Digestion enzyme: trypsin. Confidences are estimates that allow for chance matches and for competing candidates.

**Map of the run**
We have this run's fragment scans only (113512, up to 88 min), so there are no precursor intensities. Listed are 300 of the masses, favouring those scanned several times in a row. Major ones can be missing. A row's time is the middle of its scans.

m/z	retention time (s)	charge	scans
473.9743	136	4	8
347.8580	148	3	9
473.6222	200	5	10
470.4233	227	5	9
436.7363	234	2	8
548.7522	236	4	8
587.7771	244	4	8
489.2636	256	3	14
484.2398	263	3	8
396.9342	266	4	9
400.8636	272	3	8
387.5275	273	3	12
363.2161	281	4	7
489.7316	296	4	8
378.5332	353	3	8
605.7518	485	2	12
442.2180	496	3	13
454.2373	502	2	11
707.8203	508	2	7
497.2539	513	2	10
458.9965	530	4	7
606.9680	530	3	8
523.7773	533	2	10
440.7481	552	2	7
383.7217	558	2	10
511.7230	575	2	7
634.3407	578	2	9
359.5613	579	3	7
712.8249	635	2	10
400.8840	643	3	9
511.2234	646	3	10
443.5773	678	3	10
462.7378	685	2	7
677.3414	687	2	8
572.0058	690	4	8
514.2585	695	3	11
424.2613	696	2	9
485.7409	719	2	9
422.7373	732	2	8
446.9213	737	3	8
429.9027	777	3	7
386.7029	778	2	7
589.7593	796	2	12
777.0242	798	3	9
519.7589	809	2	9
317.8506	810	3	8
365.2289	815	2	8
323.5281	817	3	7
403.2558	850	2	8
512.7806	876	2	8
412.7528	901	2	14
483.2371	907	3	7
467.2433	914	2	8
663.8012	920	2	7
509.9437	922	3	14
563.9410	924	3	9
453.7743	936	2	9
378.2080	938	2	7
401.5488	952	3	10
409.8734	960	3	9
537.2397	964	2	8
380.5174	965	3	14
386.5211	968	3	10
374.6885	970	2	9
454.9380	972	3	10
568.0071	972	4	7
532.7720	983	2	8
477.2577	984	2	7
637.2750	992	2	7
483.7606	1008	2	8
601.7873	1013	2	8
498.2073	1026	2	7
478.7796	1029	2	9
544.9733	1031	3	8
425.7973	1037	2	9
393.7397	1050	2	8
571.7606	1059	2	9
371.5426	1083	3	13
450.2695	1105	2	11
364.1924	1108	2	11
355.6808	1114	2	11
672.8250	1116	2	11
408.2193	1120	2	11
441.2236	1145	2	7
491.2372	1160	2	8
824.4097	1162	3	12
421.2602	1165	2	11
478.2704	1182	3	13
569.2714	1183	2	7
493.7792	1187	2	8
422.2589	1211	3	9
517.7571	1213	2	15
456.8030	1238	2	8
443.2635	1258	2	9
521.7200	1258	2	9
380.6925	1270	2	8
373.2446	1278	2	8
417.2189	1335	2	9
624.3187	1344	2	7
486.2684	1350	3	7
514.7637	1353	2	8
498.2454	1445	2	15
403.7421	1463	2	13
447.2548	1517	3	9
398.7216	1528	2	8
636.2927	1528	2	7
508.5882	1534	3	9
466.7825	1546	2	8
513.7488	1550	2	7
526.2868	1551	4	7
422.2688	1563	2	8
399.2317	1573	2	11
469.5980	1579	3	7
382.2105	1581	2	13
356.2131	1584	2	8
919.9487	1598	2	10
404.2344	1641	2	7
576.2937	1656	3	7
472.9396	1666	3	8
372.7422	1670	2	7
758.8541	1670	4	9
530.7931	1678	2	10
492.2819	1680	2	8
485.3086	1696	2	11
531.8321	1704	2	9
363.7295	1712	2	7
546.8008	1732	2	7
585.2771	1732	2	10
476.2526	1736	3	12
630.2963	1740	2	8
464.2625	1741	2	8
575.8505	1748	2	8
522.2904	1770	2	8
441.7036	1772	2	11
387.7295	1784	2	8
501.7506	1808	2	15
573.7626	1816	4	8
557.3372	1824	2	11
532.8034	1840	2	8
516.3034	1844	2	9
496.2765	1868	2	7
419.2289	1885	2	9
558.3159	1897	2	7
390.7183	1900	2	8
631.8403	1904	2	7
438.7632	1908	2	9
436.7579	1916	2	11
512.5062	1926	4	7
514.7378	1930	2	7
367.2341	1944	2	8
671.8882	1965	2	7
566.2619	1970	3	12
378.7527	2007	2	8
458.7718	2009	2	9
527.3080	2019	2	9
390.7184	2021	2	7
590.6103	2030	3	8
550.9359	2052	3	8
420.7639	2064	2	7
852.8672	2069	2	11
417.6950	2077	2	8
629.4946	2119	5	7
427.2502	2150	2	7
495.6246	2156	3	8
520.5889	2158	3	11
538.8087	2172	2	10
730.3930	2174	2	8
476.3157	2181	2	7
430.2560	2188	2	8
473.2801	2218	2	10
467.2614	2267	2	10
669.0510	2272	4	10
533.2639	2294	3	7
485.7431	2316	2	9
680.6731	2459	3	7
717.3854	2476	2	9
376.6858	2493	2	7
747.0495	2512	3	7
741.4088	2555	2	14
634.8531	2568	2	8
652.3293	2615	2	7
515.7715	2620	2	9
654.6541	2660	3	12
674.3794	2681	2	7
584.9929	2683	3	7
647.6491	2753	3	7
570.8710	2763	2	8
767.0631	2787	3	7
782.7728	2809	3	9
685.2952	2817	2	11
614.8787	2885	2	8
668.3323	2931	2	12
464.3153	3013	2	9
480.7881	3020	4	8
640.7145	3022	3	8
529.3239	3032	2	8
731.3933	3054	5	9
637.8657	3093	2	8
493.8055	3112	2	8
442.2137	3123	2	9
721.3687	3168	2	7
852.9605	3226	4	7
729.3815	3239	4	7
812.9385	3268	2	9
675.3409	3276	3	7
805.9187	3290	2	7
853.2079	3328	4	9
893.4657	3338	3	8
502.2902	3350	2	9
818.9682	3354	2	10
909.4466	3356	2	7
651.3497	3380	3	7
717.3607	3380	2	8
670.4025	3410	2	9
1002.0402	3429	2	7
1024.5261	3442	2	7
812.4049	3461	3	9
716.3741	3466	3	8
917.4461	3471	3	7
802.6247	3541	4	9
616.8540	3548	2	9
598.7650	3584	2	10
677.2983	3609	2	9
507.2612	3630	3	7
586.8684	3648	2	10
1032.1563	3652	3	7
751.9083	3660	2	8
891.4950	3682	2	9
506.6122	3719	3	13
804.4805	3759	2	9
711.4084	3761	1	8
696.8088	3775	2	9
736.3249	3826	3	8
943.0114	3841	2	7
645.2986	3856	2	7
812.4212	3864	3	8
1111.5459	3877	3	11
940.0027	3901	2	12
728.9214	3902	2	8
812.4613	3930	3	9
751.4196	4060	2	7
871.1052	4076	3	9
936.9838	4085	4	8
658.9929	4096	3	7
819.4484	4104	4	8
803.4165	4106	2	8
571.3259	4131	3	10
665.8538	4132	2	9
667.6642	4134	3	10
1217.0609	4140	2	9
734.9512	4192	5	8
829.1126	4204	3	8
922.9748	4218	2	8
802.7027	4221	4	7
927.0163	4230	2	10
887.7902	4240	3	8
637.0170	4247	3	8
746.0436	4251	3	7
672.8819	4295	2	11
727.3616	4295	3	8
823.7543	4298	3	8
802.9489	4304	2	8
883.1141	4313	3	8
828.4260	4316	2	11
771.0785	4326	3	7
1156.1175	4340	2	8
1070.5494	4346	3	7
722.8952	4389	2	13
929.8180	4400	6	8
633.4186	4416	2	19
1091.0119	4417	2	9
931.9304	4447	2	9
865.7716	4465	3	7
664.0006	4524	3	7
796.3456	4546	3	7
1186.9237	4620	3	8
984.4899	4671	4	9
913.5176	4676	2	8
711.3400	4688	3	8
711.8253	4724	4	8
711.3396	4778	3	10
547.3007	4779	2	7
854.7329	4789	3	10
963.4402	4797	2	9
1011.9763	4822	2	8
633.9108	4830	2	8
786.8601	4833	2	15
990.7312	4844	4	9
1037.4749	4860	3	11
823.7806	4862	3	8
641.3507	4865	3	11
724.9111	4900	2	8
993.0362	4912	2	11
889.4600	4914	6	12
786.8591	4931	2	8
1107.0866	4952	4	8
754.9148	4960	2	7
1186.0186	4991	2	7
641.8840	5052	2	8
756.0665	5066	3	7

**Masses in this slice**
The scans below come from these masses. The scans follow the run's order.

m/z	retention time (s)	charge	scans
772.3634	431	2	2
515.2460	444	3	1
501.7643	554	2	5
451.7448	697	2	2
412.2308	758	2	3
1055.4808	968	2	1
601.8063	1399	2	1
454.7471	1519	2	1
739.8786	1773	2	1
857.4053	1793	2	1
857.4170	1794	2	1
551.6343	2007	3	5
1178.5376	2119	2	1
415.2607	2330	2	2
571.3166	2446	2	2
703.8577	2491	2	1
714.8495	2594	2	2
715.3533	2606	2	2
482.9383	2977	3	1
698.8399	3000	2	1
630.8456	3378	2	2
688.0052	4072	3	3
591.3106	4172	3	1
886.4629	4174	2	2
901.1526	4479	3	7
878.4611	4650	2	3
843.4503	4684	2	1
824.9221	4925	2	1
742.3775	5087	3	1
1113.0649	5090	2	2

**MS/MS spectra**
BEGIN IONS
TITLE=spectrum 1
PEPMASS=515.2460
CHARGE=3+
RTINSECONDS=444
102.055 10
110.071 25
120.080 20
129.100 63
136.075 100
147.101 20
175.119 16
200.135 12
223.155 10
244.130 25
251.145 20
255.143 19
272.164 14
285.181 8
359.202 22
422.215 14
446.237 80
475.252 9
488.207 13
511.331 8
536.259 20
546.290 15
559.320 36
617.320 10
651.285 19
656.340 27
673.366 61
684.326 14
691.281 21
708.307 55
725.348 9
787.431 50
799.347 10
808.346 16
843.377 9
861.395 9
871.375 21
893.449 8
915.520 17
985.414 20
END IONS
ID: HLGNNDGYNLSSPR
ID confidence: 0.99
Annotated peaks:
110.071 → immonium H
136.075 → immonium Y
175.119 → y1
223.155 → a2
255.143 → y2-NH3
359.202 → y3
422.215 → b4
446.237 → y4
536.259 → b5
559.320 → y5
651.285 → b6
656.340 → y6-NH3
673.366 → y6
691.281 → b7-NH3
708.307 → b7
843.377 → a8
871.375 → b8
893.449 → y8
985.414 → b9

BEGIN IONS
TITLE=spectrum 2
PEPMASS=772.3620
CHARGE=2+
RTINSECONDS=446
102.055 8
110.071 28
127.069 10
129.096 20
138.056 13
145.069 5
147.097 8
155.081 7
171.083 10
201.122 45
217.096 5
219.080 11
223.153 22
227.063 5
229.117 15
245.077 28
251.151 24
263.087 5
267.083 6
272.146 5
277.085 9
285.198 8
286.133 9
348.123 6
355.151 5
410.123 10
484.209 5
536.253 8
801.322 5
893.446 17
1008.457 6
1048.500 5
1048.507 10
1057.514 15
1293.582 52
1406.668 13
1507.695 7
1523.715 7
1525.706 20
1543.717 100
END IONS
ID: HLGNNDGYNLSSPR
ID confidence: 0.75
Annotated peaks:
110.071 → immonium H
223.153 → a2
251.151 → b2
484.209 → b9-H2O^2+
536.253 → b5
893.446 → y8
1008.457 → y9
1293.582 → y12
1406.668 → y13
1543.717 → parent

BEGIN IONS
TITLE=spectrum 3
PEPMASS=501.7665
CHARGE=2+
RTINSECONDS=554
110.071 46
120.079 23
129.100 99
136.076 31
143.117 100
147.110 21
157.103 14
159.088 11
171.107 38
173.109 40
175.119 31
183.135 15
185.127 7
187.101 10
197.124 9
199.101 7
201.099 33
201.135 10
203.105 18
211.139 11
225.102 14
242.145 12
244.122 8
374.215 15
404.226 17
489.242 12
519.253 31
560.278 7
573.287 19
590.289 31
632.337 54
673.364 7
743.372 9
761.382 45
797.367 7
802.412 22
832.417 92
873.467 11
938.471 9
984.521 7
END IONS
ID: IAEGIDQTR
ID confidence: 0.55
Other possibilities: IAGEIDQTR 0.25; SIELAANER 0.15
Annotated peaks for the leading candidate:
175.119 → y1
185.127 → b2
404.226 → y3
519.253 → y4
632.337 → y5

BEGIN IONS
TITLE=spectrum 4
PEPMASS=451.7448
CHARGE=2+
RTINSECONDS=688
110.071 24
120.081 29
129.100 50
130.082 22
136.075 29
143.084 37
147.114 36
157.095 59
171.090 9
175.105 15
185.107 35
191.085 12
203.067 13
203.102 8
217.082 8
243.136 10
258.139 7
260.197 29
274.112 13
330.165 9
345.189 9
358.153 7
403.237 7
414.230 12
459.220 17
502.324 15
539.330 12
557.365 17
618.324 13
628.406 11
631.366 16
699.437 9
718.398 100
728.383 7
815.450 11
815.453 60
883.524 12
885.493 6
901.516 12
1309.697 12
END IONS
ID: SPSELELK
ID confidence: 0.99
Annotated peaks:
129.100 → y1-H2O
147.114 → y1
157.095 → a2
260.197 → y2
330.165 → int(SEL)
502.324 → y4
631.366 → y5
718.398 → y6
815.450 → y7

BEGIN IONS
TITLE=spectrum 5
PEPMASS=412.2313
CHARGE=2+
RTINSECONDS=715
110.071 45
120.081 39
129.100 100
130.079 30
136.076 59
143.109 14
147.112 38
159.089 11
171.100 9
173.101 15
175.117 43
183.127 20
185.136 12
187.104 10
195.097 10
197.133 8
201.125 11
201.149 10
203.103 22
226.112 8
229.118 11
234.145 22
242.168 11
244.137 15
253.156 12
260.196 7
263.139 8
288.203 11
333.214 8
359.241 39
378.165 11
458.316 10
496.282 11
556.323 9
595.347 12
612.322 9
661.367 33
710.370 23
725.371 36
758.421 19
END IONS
ID: LDVYVSK
ID confidence: 0.99
Annotated peaks:
136.076 → immonium Y
147.112 → y1
201.125 → a2
229.118 → b2
234.145 → y2
333.214 → y3
378.165 → int(DVY)
496.282 → y4
595.347 → y5
710.370 → y6

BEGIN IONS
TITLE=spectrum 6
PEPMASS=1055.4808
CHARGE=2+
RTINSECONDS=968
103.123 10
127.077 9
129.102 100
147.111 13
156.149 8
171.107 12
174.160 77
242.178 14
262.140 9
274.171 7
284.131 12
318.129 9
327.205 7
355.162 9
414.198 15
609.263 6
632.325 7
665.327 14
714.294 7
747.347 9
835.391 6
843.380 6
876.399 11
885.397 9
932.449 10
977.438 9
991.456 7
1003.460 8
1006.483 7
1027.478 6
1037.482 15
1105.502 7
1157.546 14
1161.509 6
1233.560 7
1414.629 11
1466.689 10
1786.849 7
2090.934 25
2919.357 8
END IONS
ID: KFQSEEQQQTEDELQDK
ID confidence: 0.90
Annotated peaks:
129.102 → y1-H2O
147.111 → y1
262.140 → y2
632.325 → y5
747.347 → y6
876.399 → y7
977.438 → y8
1105.502 → y9
1233.560 → y10

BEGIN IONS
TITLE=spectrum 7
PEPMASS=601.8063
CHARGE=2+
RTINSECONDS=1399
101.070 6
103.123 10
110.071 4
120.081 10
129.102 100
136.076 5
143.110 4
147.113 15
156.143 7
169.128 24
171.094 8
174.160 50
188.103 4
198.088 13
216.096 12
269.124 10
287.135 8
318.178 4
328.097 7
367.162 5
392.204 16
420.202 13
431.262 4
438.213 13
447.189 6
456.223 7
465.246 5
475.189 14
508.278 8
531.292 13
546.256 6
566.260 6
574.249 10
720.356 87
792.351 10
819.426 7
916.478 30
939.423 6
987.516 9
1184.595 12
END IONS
ID: QSAPVPDDFVK
ID confidence: 0.99
Annotated peaks:
101.070 → a1
120.081 → immonium F
129.102 → y1-H2O
147.113 → y1
188.103 → a2
198.088 → b2-H2O
216.096 → b2
269.124 → b3-H2O
287.135 → b3
367.162 → b4-NH3
465.246 → b5-H2O
508.278 → y4
574.249 → int(PDDFV)
720.356 → y6
792.351 → b8-H2O
819.426 → y7
916.478 → y8
939.423 → b9-H2O
987.516 → y9

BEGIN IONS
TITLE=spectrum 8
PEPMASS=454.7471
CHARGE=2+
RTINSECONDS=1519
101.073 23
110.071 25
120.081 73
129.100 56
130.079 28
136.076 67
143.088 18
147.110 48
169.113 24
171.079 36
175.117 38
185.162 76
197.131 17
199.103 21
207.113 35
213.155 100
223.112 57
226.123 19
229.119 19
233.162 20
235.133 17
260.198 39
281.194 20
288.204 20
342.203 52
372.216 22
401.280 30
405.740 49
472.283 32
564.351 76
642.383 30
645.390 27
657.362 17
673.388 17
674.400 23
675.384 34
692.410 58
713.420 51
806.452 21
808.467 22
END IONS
ID: DTQYLLR
ID confidence: 0.99
Annotated peaks:
136.076 → immonium Y
175.117 → y1
288.204 → y2
564.351 → y4
675.384 → y5-NH3
692.410 → y5

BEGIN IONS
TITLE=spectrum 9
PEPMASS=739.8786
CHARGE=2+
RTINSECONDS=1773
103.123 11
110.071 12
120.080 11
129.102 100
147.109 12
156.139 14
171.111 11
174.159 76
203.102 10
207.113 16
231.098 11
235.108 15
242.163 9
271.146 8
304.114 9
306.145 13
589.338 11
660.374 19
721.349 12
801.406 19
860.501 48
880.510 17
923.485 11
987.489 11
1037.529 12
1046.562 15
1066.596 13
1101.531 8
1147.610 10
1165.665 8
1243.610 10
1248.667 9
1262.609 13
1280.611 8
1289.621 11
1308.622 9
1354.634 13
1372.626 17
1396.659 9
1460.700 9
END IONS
ID: TETTGEPATIFVGR
ID confidence: 0.90
Annotated peaks:
120.080 → immonium F
203.102 → a2
231.098 → b2
860.501 → y8
1046.562 → y10
1147.610 → y11
1248.667 → y12

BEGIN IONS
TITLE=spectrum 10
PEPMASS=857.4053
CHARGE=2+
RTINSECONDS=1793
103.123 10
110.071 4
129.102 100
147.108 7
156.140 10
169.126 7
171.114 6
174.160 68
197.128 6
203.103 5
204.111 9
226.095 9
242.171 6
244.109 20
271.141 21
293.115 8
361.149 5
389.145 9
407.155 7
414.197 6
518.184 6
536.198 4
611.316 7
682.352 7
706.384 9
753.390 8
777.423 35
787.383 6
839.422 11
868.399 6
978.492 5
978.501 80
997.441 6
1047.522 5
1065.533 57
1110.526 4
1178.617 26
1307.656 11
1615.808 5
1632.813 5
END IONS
ID: ENYELSPQAASSYVR
ID confidence: 0.99
Annotated peaks:
271.141 → int(QAA)
389.145 → b3-H2O
407.155 → b3
518.184 → b4-H2O
536.198 → b4
611.316 → y5
682.352 → y6
753.390 → y7
978.501 → y9
1047.522 → y10-H2O
1065.533 → y10
1178.617 → y11
1307.656 → y12

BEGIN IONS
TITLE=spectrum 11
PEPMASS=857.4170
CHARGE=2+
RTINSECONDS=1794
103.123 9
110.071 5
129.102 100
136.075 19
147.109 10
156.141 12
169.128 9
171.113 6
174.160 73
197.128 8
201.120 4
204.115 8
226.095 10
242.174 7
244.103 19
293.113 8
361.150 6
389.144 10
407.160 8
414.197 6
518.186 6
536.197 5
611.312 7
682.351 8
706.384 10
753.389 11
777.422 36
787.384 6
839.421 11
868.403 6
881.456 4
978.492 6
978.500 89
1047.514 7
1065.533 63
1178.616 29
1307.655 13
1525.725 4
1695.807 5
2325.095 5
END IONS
Same precursor as scan 10 and at about the same time. Recurring here: that scan's b4, y5, y6, y7, y9, y10, y11 and y12.
ID: ENYELSPQAASSYVR
ID confidence: 0.90
Annotated peaks:
136.075 → immonium Y
293.113 → int(YE)
389.144 → b3-H2O
407.160 → b3
518.186 → b4-H2O
536.197 → b4
611.312 → y5
682.351 → y6
753.389 → y7
881.456 → y8
978.500 → y9
1047.514 → y10-H2O
1065.533 → y10
1178.616 → y11
1307.655 → y12

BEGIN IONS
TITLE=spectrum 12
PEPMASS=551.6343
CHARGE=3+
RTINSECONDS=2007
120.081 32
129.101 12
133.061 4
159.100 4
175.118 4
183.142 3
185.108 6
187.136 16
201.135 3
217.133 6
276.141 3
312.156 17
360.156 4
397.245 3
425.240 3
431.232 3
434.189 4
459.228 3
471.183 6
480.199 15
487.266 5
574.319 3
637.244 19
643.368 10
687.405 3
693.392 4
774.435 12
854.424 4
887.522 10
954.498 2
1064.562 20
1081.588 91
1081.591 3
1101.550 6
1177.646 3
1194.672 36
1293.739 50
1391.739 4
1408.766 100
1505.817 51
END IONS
ID: FPDVIPLNNRPNTR
ID confidence: 0.99
Annotated peaks:
120.081 → immonium F
175.118 → y1
217.133 → a2
312.156 → int(PDV)
360.156 → b3
425.240 → int(PDVI)
431.232 → a4
459.228 → b4
487.266 → y4
643.368 → y5
854.424 → y7-NH3
1064.562 → y9-NH3
1081.588 → y9
1177.646 → y10-NH3
1194.672 → y10
1293.739 → y11
1391.739 → y12-NH3
1408.766 → y12
1505.817 → y13

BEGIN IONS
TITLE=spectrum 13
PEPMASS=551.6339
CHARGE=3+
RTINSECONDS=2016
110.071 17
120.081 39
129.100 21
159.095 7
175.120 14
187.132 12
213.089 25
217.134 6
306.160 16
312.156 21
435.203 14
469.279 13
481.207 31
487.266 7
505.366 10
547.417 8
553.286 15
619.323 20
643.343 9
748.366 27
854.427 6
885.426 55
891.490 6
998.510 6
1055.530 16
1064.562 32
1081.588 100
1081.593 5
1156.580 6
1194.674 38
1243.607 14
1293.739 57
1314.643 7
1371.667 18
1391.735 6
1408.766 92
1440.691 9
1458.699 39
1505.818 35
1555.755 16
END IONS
Same precursor as scan 12 and at about the same time. Recurring here: that scan's y1, y4, y9, y10, y11, y12 and y13.
ID: FPDVIPLNNRPNTR
ID confidence: 0.99
Annotated peaks:
120.081 → immonium F
175.120 → y1
213.089 → int(PD)
217.134 → a2
312.156 → int(PDV)
487.266 → y4
854.427 → y7-NH3
1064.562 → y9-NH3
1081.588 → y9
1194.674 → y10
1293.739 → y11
1391.735 → y12-NH3
1408.766 → y12
1505.818 → y13

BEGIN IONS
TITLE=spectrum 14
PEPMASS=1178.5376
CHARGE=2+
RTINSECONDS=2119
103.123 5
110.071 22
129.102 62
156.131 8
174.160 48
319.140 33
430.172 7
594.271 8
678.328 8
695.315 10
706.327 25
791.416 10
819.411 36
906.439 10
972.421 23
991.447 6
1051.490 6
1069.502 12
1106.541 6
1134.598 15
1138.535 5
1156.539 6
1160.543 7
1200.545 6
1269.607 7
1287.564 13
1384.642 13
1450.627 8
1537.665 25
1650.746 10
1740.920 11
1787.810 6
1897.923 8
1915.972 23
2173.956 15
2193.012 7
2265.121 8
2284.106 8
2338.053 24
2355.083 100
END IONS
ID: GPSQAQHISYSLDGGYTFQHY
ID confidence: 0.99
Annotated peaks:
110.071 → immonium H
319.140 → y2
430.172 → y3-NH3
594.271 → y4
678.328 → a7
695.315 → y5
706.327 → b7
791.416 → a8
819.411 → b8
906.439 → b9
972.421 → y8
1051.490 → b10-H2O
1069.502 → b10
1138.535 → b11-H2O
1156.539 → b11
1287.564 → y11
1384.642 → b13
1450.627 → y12
1537.665 → y13
1650.746 → y14
1787.810 → y15

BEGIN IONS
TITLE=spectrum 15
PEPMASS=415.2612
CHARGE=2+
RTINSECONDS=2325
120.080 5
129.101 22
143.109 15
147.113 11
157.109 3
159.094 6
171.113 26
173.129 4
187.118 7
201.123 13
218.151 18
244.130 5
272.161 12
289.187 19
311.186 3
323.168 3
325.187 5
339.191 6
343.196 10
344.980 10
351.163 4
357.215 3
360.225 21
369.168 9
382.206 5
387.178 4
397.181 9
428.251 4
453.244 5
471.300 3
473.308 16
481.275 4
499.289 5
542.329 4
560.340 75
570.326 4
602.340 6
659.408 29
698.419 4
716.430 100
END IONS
ID: LGVSLAAAK
ID confidence: 0.99
Annotated peaks:
129.101 → y1-H2O
147.113 → y1
171.113 → b2
201.123 → y2-NH3
218.151 → y2
244.130 → int(GVS)
272.161 → y3-NH3
289.187 → y3
343.196 → y4-NH3
357.215 → b4
360.225 → y4
473.308 → y5
542.329 → y6-H2O
560.340 → y6
659.408 → y7
698.419 → y8-H2O
716.430 → y8

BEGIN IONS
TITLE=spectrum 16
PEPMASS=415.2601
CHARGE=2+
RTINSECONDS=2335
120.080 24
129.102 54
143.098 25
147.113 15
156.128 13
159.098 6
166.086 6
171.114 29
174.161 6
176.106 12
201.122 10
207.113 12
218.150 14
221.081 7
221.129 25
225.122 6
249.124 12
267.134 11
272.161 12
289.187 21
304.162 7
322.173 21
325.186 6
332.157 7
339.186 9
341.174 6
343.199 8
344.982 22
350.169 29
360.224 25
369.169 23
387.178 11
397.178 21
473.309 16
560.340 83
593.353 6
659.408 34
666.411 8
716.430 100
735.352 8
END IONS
The same precursor as scan 15 and at about the same time. The peaks in common include scan 15's y1, y2, y3, y4, y5, y6, y7 and y8.
ID: LGVSLAAAK
ID confidence: 0.99
Annotated peaks:
129.102 → y1-H2O
147.113 → y1
171.114 → b2
201.122 → y2-NH3
218.150 → y2
272.161 → y3-NH3
289.187 → y3
343.199 → y4-NH3
360.224 → y4
473.309 → y5
560.340 → y6
659.408 → y7
716.430 → y8

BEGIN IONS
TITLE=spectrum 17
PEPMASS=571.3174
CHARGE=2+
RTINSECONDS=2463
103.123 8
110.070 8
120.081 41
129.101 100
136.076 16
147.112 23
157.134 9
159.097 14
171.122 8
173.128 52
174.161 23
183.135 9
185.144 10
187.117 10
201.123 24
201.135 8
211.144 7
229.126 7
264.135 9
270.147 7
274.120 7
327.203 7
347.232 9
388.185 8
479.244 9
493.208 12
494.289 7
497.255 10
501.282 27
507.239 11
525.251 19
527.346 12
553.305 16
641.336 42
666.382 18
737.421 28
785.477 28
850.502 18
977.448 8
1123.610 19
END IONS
ID: QYLAATFSLK
ID confidence: 0.99
Annotated peaks:
120.081 → immonium F
129.101 → y1-H2O
136.076 → immonium Y
147.112 → y1
264.135 → a2
274.120 → b2-H2O
347.232 → y3
388.185 → b3-NH3
494.289 → y4
666.382 → y6
737.421 → y7
850.502 → y8

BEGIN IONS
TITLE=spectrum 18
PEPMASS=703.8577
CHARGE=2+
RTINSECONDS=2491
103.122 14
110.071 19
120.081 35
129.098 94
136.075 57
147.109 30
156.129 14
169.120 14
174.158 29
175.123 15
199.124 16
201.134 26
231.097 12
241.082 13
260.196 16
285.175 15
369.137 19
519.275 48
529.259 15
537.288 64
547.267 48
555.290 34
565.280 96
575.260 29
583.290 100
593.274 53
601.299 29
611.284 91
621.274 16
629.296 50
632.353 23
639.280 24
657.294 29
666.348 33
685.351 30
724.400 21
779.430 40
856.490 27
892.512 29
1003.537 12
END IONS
ID: EEQQLLENYLK
ID confidence: 0.80
Annotated peaks:
136.075 → immonium Y
231.097 → a2
241.082 → b2-H2O
260.196 → y2
369.137 → b3-H2O
666.348 → y5
779.430 → y6
892.512 → y7
1003.537 → y8-NH3

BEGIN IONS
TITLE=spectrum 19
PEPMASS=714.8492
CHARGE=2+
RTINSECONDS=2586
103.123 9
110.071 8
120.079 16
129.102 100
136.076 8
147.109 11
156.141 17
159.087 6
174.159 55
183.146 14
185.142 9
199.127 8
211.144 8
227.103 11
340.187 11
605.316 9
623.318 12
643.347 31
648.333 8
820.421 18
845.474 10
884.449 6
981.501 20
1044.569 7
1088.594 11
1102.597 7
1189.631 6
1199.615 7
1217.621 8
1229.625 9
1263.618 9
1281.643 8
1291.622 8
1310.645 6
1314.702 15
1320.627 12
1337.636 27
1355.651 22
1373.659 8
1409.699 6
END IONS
ID: FWNPPTQYTFK
ID confidence: 0.75
Annotated peaks:
120.079 → immonium F
129.102 → y1-H2O
136.076 → immonium Y
884.449 → y7
981.501 → y8
1263.618 → y10-H2O
1281.643 → y10

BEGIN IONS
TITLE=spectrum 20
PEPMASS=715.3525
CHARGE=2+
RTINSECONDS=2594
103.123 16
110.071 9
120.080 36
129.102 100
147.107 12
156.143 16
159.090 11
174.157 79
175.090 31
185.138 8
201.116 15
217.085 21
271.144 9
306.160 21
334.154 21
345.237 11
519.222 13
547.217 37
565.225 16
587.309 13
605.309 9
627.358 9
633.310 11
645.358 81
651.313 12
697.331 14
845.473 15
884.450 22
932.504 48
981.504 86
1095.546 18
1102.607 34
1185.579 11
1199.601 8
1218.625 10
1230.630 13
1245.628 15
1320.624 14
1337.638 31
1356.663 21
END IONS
ID: FWNPPTQYTFK picked at isotope +1
ID confidence: 0.80
Annotated peaks:
120.080 → immonium F
129.102 → y1-H2O
159.090 → immonium W
306.160 → a2
334.154 → b2
884.450 → y7
981.504 → y8
1095.546 → y9

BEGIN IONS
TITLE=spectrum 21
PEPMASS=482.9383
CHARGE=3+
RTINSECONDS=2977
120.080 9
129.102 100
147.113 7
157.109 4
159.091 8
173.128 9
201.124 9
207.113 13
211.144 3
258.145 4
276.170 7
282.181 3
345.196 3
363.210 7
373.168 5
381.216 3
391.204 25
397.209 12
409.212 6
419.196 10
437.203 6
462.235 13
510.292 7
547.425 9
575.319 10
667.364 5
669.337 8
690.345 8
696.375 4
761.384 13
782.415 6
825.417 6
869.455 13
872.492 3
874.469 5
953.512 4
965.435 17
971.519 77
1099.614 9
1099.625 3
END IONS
ID: no reliable match

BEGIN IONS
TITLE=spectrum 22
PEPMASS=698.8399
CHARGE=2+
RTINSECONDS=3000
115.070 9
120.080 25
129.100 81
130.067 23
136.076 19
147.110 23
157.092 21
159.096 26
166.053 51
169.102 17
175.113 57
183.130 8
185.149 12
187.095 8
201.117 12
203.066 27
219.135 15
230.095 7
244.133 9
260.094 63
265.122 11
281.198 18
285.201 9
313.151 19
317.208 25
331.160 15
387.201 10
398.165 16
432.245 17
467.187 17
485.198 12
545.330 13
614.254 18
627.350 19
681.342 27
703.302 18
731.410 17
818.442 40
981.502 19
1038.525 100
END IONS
ID: SDGVGYSWIDGLK
ID confidence: 0.99
Annotated peaks:
136.076 → immonium Y
147.110 → y1
203.066 → b2
387.201 → int(SWI)
398.165 → b5-H2O
432.245 → y4
545.330 → y5
731.410 → y6
818.442 → y7
981.502 → y8
1038.525 → y9

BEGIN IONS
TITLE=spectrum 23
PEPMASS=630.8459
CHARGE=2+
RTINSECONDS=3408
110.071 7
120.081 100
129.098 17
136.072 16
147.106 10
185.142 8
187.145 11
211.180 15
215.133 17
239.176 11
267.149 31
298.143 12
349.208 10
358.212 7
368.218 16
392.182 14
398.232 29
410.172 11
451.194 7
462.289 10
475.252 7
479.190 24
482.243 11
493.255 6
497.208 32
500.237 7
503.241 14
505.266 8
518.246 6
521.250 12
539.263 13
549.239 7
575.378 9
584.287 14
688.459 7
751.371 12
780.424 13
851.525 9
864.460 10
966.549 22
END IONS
ID: FFDYIIITTK
ID confidence: 0.99
Annotated peaks:
120.081 → immonium F
267.149 → a2
349.208 → y3
392.182 → int(DYI)
410.172 → b3
462.289 → y4
505.266 → int(DYII)
575.378 → y5
688.459 → y6
851.525 → y7
966.549 → y8

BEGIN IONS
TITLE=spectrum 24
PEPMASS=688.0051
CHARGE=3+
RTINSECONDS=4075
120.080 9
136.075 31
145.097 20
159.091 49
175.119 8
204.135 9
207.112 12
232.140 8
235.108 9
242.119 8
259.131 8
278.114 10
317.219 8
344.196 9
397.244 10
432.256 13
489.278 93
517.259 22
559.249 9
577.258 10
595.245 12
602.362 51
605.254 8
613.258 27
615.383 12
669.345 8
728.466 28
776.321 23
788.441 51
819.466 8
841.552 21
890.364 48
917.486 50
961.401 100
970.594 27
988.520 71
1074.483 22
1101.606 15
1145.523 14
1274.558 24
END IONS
ID: SHDTTAYNALAEWLGTVGR
ID confidence: 0.99
Annotated peaks:
136.075 → immonium Y
159.091 → immonium W
175.119 → y1
207.112 → int(AY-CO)
232.140 → y2
235.108 → int(AY)
278.114 → int(YN)
432.256 → y4
489.278 → y5
595.245 → b6-H2O
602.362 → y6
613.258 → b6
776.321 → b7
788.441 → y7
890.364 → b8
917.486 → y8
961.401 → b9
988.520 → y9
1074.483 → b10
1101.606 → y10
1145.523 → b11
1274.558 → b12
Probable second peptide in the scan: TASFEIIQGLLGK (2+), giving y2 204.135, y3 317.219, y6 615.383, y7 728.466, y8 841.552, y9 970.594

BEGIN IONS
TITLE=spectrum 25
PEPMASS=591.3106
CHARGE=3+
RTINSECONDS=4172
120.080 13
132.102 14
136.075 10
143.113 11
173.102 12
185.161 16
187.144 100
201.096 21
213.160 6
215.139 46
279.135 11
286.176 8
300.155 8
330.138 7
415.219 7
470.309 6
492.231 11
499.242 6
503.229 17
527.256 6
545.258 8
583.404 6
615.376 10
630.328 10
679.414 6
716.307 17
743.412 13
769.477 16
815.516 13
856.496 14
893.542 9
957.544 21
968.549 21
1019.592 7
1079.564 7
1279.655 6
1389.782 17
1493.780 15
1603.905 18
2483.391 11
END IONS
ID: TLAEEGDVTLLHLTM(+15.99)L
ID confidence: 0.99
Annotated peaks:
132.102 → y1
187.144 → a2
215.139 → b2
279.135 → y2
286.176 → b3
415.219 → b4
630.328 → y5
679.414 → y6-CH4SO
716.307 → b7
743.412 → y6
856.496 → y7
893.542 → y8-CH4SO
957.544 → y8
1279.655 → b12
1493.780 → b14

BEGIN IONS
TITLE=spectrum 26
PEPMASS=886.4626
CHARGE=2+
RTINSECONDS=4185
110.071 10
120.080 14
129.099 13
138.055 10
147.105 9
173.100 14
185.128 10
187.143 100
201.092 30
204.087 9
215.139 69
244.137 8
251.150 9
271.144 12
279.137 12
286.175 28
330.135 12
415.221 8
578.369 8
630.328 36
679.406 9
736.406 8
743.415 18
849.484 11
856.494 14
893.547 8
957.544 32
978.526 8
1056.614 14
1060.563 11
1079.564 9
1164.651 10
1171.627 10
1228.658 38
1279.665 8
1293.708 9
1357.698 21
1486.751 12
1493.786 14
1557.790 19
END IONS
The same neutral mass as scan 25, in a different charge state and at about the same time. Shared peaks include that scan's b4, b12, b14, y2, y5, y6, y7 and y8.
ID: TLAEEGDVTLLHLTM(+15.99)L
ID confidence: 0.99
Annotated peaks:
110.071 → immonium H
185.128 → int(LA)
187.143 → a2
215.139 → b2
251.150 → int(LH)
279.137 → y2
286.175 → b3
415.221 → b4
630.328 → y5
743.415 → y6
856.494 → y7
893.547 → y8-CH4SO
957.544 → y8
1056.614 → y9
1171.627 → y10
1228.658 → y11
1279.665 → b12
1293.708 → y12-CH4SO
1357.698 → y12
1486.751 → y13
1493.786 → b14
1557.790 → y14

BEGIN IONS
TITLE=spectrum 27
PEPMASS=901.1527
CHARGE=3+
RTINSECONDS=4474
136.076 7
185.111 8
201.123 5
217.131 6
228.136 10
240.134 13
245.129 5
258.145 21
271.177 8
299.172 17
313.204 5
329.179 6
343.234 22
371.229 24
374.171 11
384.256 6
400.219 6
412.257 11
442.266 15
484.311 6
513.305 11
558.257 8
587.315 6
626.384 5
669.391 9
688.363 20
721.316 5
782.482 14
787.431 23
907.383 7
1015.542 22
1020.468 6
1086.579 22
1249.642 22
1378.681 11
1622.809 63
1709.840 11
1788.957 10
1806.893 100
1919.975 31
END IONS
ID: ISGLIAAGVIPSPFEYADIVTTTTHK
ID confidence: 0.99
Annotated peaks:
136.076 → immonium Y
201.123 → b2
228.136 → int(AGV)
240.134 → b3-H2O
245.129 → int(PF)
258.145 → b3
299.172 → int(AAGV)
343.234 → a4
371.229 → b4
374.171 → int(PFE)
484.311 → b5
558.257 → int(PSPFE)
587.315 → y5
626.384 → b7
688.363 → y6
721.316 → int(PSPFEY)
782.482 → b9
787.431 → y7
1015.542 → y9
1086.579 → y10
1249.642 → y11
1378.681 → y12
1622.809 → y14
1709.840 → y15
1806.893 → y16
1919.975 → y17

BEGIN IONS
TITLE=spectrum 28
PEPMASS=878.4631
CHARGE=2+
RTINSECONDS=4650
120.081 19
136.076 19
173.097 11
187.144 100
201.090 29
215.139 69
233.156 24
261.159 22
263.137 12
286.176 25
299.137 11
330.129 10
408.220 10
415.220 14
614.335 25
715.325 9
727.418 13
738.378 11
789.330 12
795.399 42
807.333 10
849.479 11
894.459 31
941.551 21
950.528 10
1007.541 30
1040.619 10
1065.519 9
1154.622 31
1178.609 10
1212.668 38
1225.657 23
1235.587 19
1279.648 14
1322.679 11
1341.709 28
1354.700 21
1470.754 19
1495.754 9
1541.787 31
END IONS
Against scan 25, this peptide measures about 16.00 Da lighter. The peaks in common include scan 25's b2, b3, b4 and b12. Shifted by that mass: that scan's y5 to 614.335, y6 to 727.418, y8 to 941.551.
ID: TLAEEGDVTLLHLTML
ID confidence: 0.99
Annotated peaks:
187.144 → a2
215.139 → b2
286.176 → b3
330.129 → int(AEE)
415.220 → b4
614.335 → y5
727.418 → y6
941.551 → y8
1040.619 → y9
1212.668 → y11
1279.648 → b12
1341.709 → y12
1470.754 → y13
1541.787 → y14

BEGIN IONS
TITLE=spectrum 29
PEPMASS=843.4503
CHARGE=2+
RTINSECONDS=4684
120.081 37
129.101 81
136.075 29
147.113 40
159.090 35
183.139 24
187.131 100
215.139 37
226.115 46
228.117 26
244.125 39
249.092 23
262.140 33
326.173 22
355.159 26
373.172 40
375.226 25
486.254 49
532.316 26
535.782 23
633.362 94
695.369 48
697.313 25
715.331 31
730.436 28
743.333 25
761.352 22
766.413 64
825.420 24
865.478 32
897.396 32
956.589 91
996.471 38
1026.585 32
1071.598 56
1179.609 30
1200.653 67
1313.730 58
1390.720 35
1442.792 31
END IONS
ID: DKELEDILNQILDK
ID confidence: 0.99
Annotated peaks:
129.101 → y1-H2O
147.113 → y1
226.115 → b2-H2O
244.125 → b2
262.140 → y2
355.159 → b3-H2O
373.172 → b3
375.226 → y3
486.254 → b4
535.782 → b9^2+
956.589 → y8
1071.598 → y9
1200.653 → y10
1313.730 → y11
1442.792 → y12
Probable second peptide in the scan: AVGDNDPLDVLEIGEQVAYTGQVK (3+), giving y6 695.369, y7 766.413, y8 865.478, b9 897.396, b10 996.471, y11 1179.609

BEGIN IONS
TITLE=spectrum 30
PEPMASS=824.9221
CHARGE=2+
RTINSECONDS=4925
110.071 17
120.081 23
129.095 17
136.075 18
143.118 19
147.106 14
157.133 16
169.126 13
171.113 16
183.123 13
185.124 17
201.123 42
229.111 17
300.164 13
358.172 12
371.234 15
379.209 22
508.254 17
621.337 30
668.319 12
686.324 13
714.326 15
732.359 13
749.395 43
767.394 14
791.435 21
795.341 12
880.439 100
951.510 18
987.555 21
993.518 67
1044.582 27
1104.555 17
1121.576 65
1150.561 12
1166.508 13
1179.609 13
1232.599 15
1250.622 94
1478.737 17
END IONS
ID: VAN(+0.98)LEQLMQLEFGR
ID confidence: 0.98
Annotated peaks:
120.081 → immonium F
143.118 → a2
171.113 → b2
379.209 → y3
508.254 → y4
621.337 → y5
732.359 → y6-NH3
749.395 → y6
880.439 → y7
993.518 → y8
1104.555 → y9-NH3
1121.576 → y9
1232.599 → y10-H2O
1250.622 → y10
1478.737 → y12

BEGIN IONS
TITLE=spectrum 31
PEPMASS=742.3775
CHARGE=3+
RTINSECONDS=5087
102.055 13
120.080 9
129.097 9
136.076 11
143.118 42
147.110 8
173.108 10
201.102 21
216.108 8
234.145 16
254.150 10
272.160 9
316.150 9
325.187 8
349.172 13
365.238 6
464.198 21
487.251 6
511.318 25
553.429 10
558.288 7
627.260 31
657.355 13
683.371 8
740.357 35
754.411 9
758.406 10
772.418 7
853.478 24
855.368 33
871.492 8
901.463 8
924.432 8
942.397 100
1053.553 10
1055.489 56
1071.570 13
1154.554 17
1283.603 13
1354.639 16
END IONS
ID: AVTASQVTIAEVISDLYDDSK
ID confidence: 0.99
Annotated peaks:
102.055 → immonium E
136.076 → immonium Y
143.118 → a2
147.110 → y1
234.145 → y2
254.150 → b3-H2O
272.160 → b3
316.150 → int(ISD)
325.187 → b4-H2O
349.172 → y3
464.198 → y4
558.288 → b6
627.260 → y5
657.355 → b7
758.406 → b8
853.478 → b9-H2O
855.368 → y7
871.492 → b9
942.397 → y8
1053.553 → b11-H2O
1055.489 → y9
1071.570 → b11
1154.554 → y10
1283.603 → y11
1354.639 → y12

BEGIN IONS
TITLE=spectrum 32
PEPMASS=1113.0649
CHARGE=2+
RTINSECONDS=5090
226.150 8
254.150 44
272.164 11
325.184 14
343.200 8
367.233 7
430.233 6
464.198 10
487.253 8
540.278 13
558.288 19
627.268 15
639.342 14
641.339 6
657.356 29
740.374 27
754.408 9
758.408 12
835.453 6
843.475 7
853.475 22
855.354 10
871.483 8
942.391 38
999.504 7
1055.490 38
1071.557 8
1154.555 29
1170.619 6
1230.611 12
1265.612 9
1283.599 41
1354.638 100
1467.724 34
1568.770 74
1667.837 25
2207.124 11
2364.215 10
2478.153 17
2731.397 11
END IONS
Same neutral mass as scan 31, at another charge and at about the same time. Recurring here: that scan's b11, y4, y5, y8, y9, y10, y11 and y12.
ID: AVTASQVTIAEVISDLYDDSK
ID confidence: 0.99
Annotated peaks:
254.150 → b3-H2O
272.164 → b3
325.184 → b4-H2O
343.200 → b4
430.233 → b5
464.198 → y4
540.278 → b6-H2O
558.288 → b6
627.268 → y5
639.342 → b7-H2O
657.356 → b7
758.408 → b8
853.475 → b9-H2O
871.483 → b9
942.391 → y8
1055.490 → y9
1071.557 → b11
1154.555 → y10
1170.619 → b12
1283.599 → y11
1354.638 → y12
1467.724 → y13
1568.770 → y14
1667.837 → y15

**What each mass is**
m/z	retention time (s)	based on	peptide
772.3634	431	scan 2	HLGNNDGYNLSSPR (uncertain)
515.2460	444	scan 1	HLGNNDGYNLSSPR
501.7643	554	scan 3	IAEGIDQTR (uncertain)
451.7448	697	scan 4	SPSELELK
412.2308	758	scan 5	LDVYVSK
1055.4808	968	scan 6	KFQSEEQQQTEDELQDK
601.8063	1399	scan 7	QSAPVPDDFVK
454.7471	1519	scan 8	DTQYLLR
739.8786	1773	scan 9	TETTGEPATIFVGR
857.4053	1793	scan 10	ENYELSPQAASSYVR
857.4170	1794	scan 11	ENYELSPQAASSYVR
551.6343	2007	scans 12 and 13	FPDVIPLNNRPNTR
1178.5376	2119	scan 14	GPSQAQHISYSLDGGYTFQHY
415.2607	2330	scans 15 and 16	LGVSLAAAK
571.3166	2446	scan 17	QYLAATFSLK
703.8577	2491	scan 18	EEQQLLENYLK (uncertain)
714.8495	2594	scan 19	FWNPPTQYTFK (uncertain)
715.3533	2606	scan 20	FWNPPTQYTFK picked at isotope +1 (uncertain)
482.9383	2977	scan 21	unknown
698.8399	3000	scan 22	SDGVGYSWIDGLK
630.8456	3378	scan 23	FFDYIIITTK
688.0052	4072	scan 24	SHDTTAYNALAEWLGTVGR
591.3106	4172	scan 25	TLAEEGDVTLLHLTM(+15.99)L
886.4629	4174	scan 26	TLAEEGDVTLLHLTM(+15.99)L
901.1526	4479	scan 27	ISGLIAAGVIPSPFEYADIVTTTTHK
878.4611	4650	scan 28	TLAEEGDVTLLHLTML
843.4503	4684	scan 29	DKELEDILNQILDK
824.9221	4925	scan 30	VAN(+0.98)LEQLMQLEFGR
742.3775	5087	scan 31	AVTASQVTIAEVISDLYDDSK
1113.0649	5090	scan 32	AVTASQVTIAEVISDLYDDSK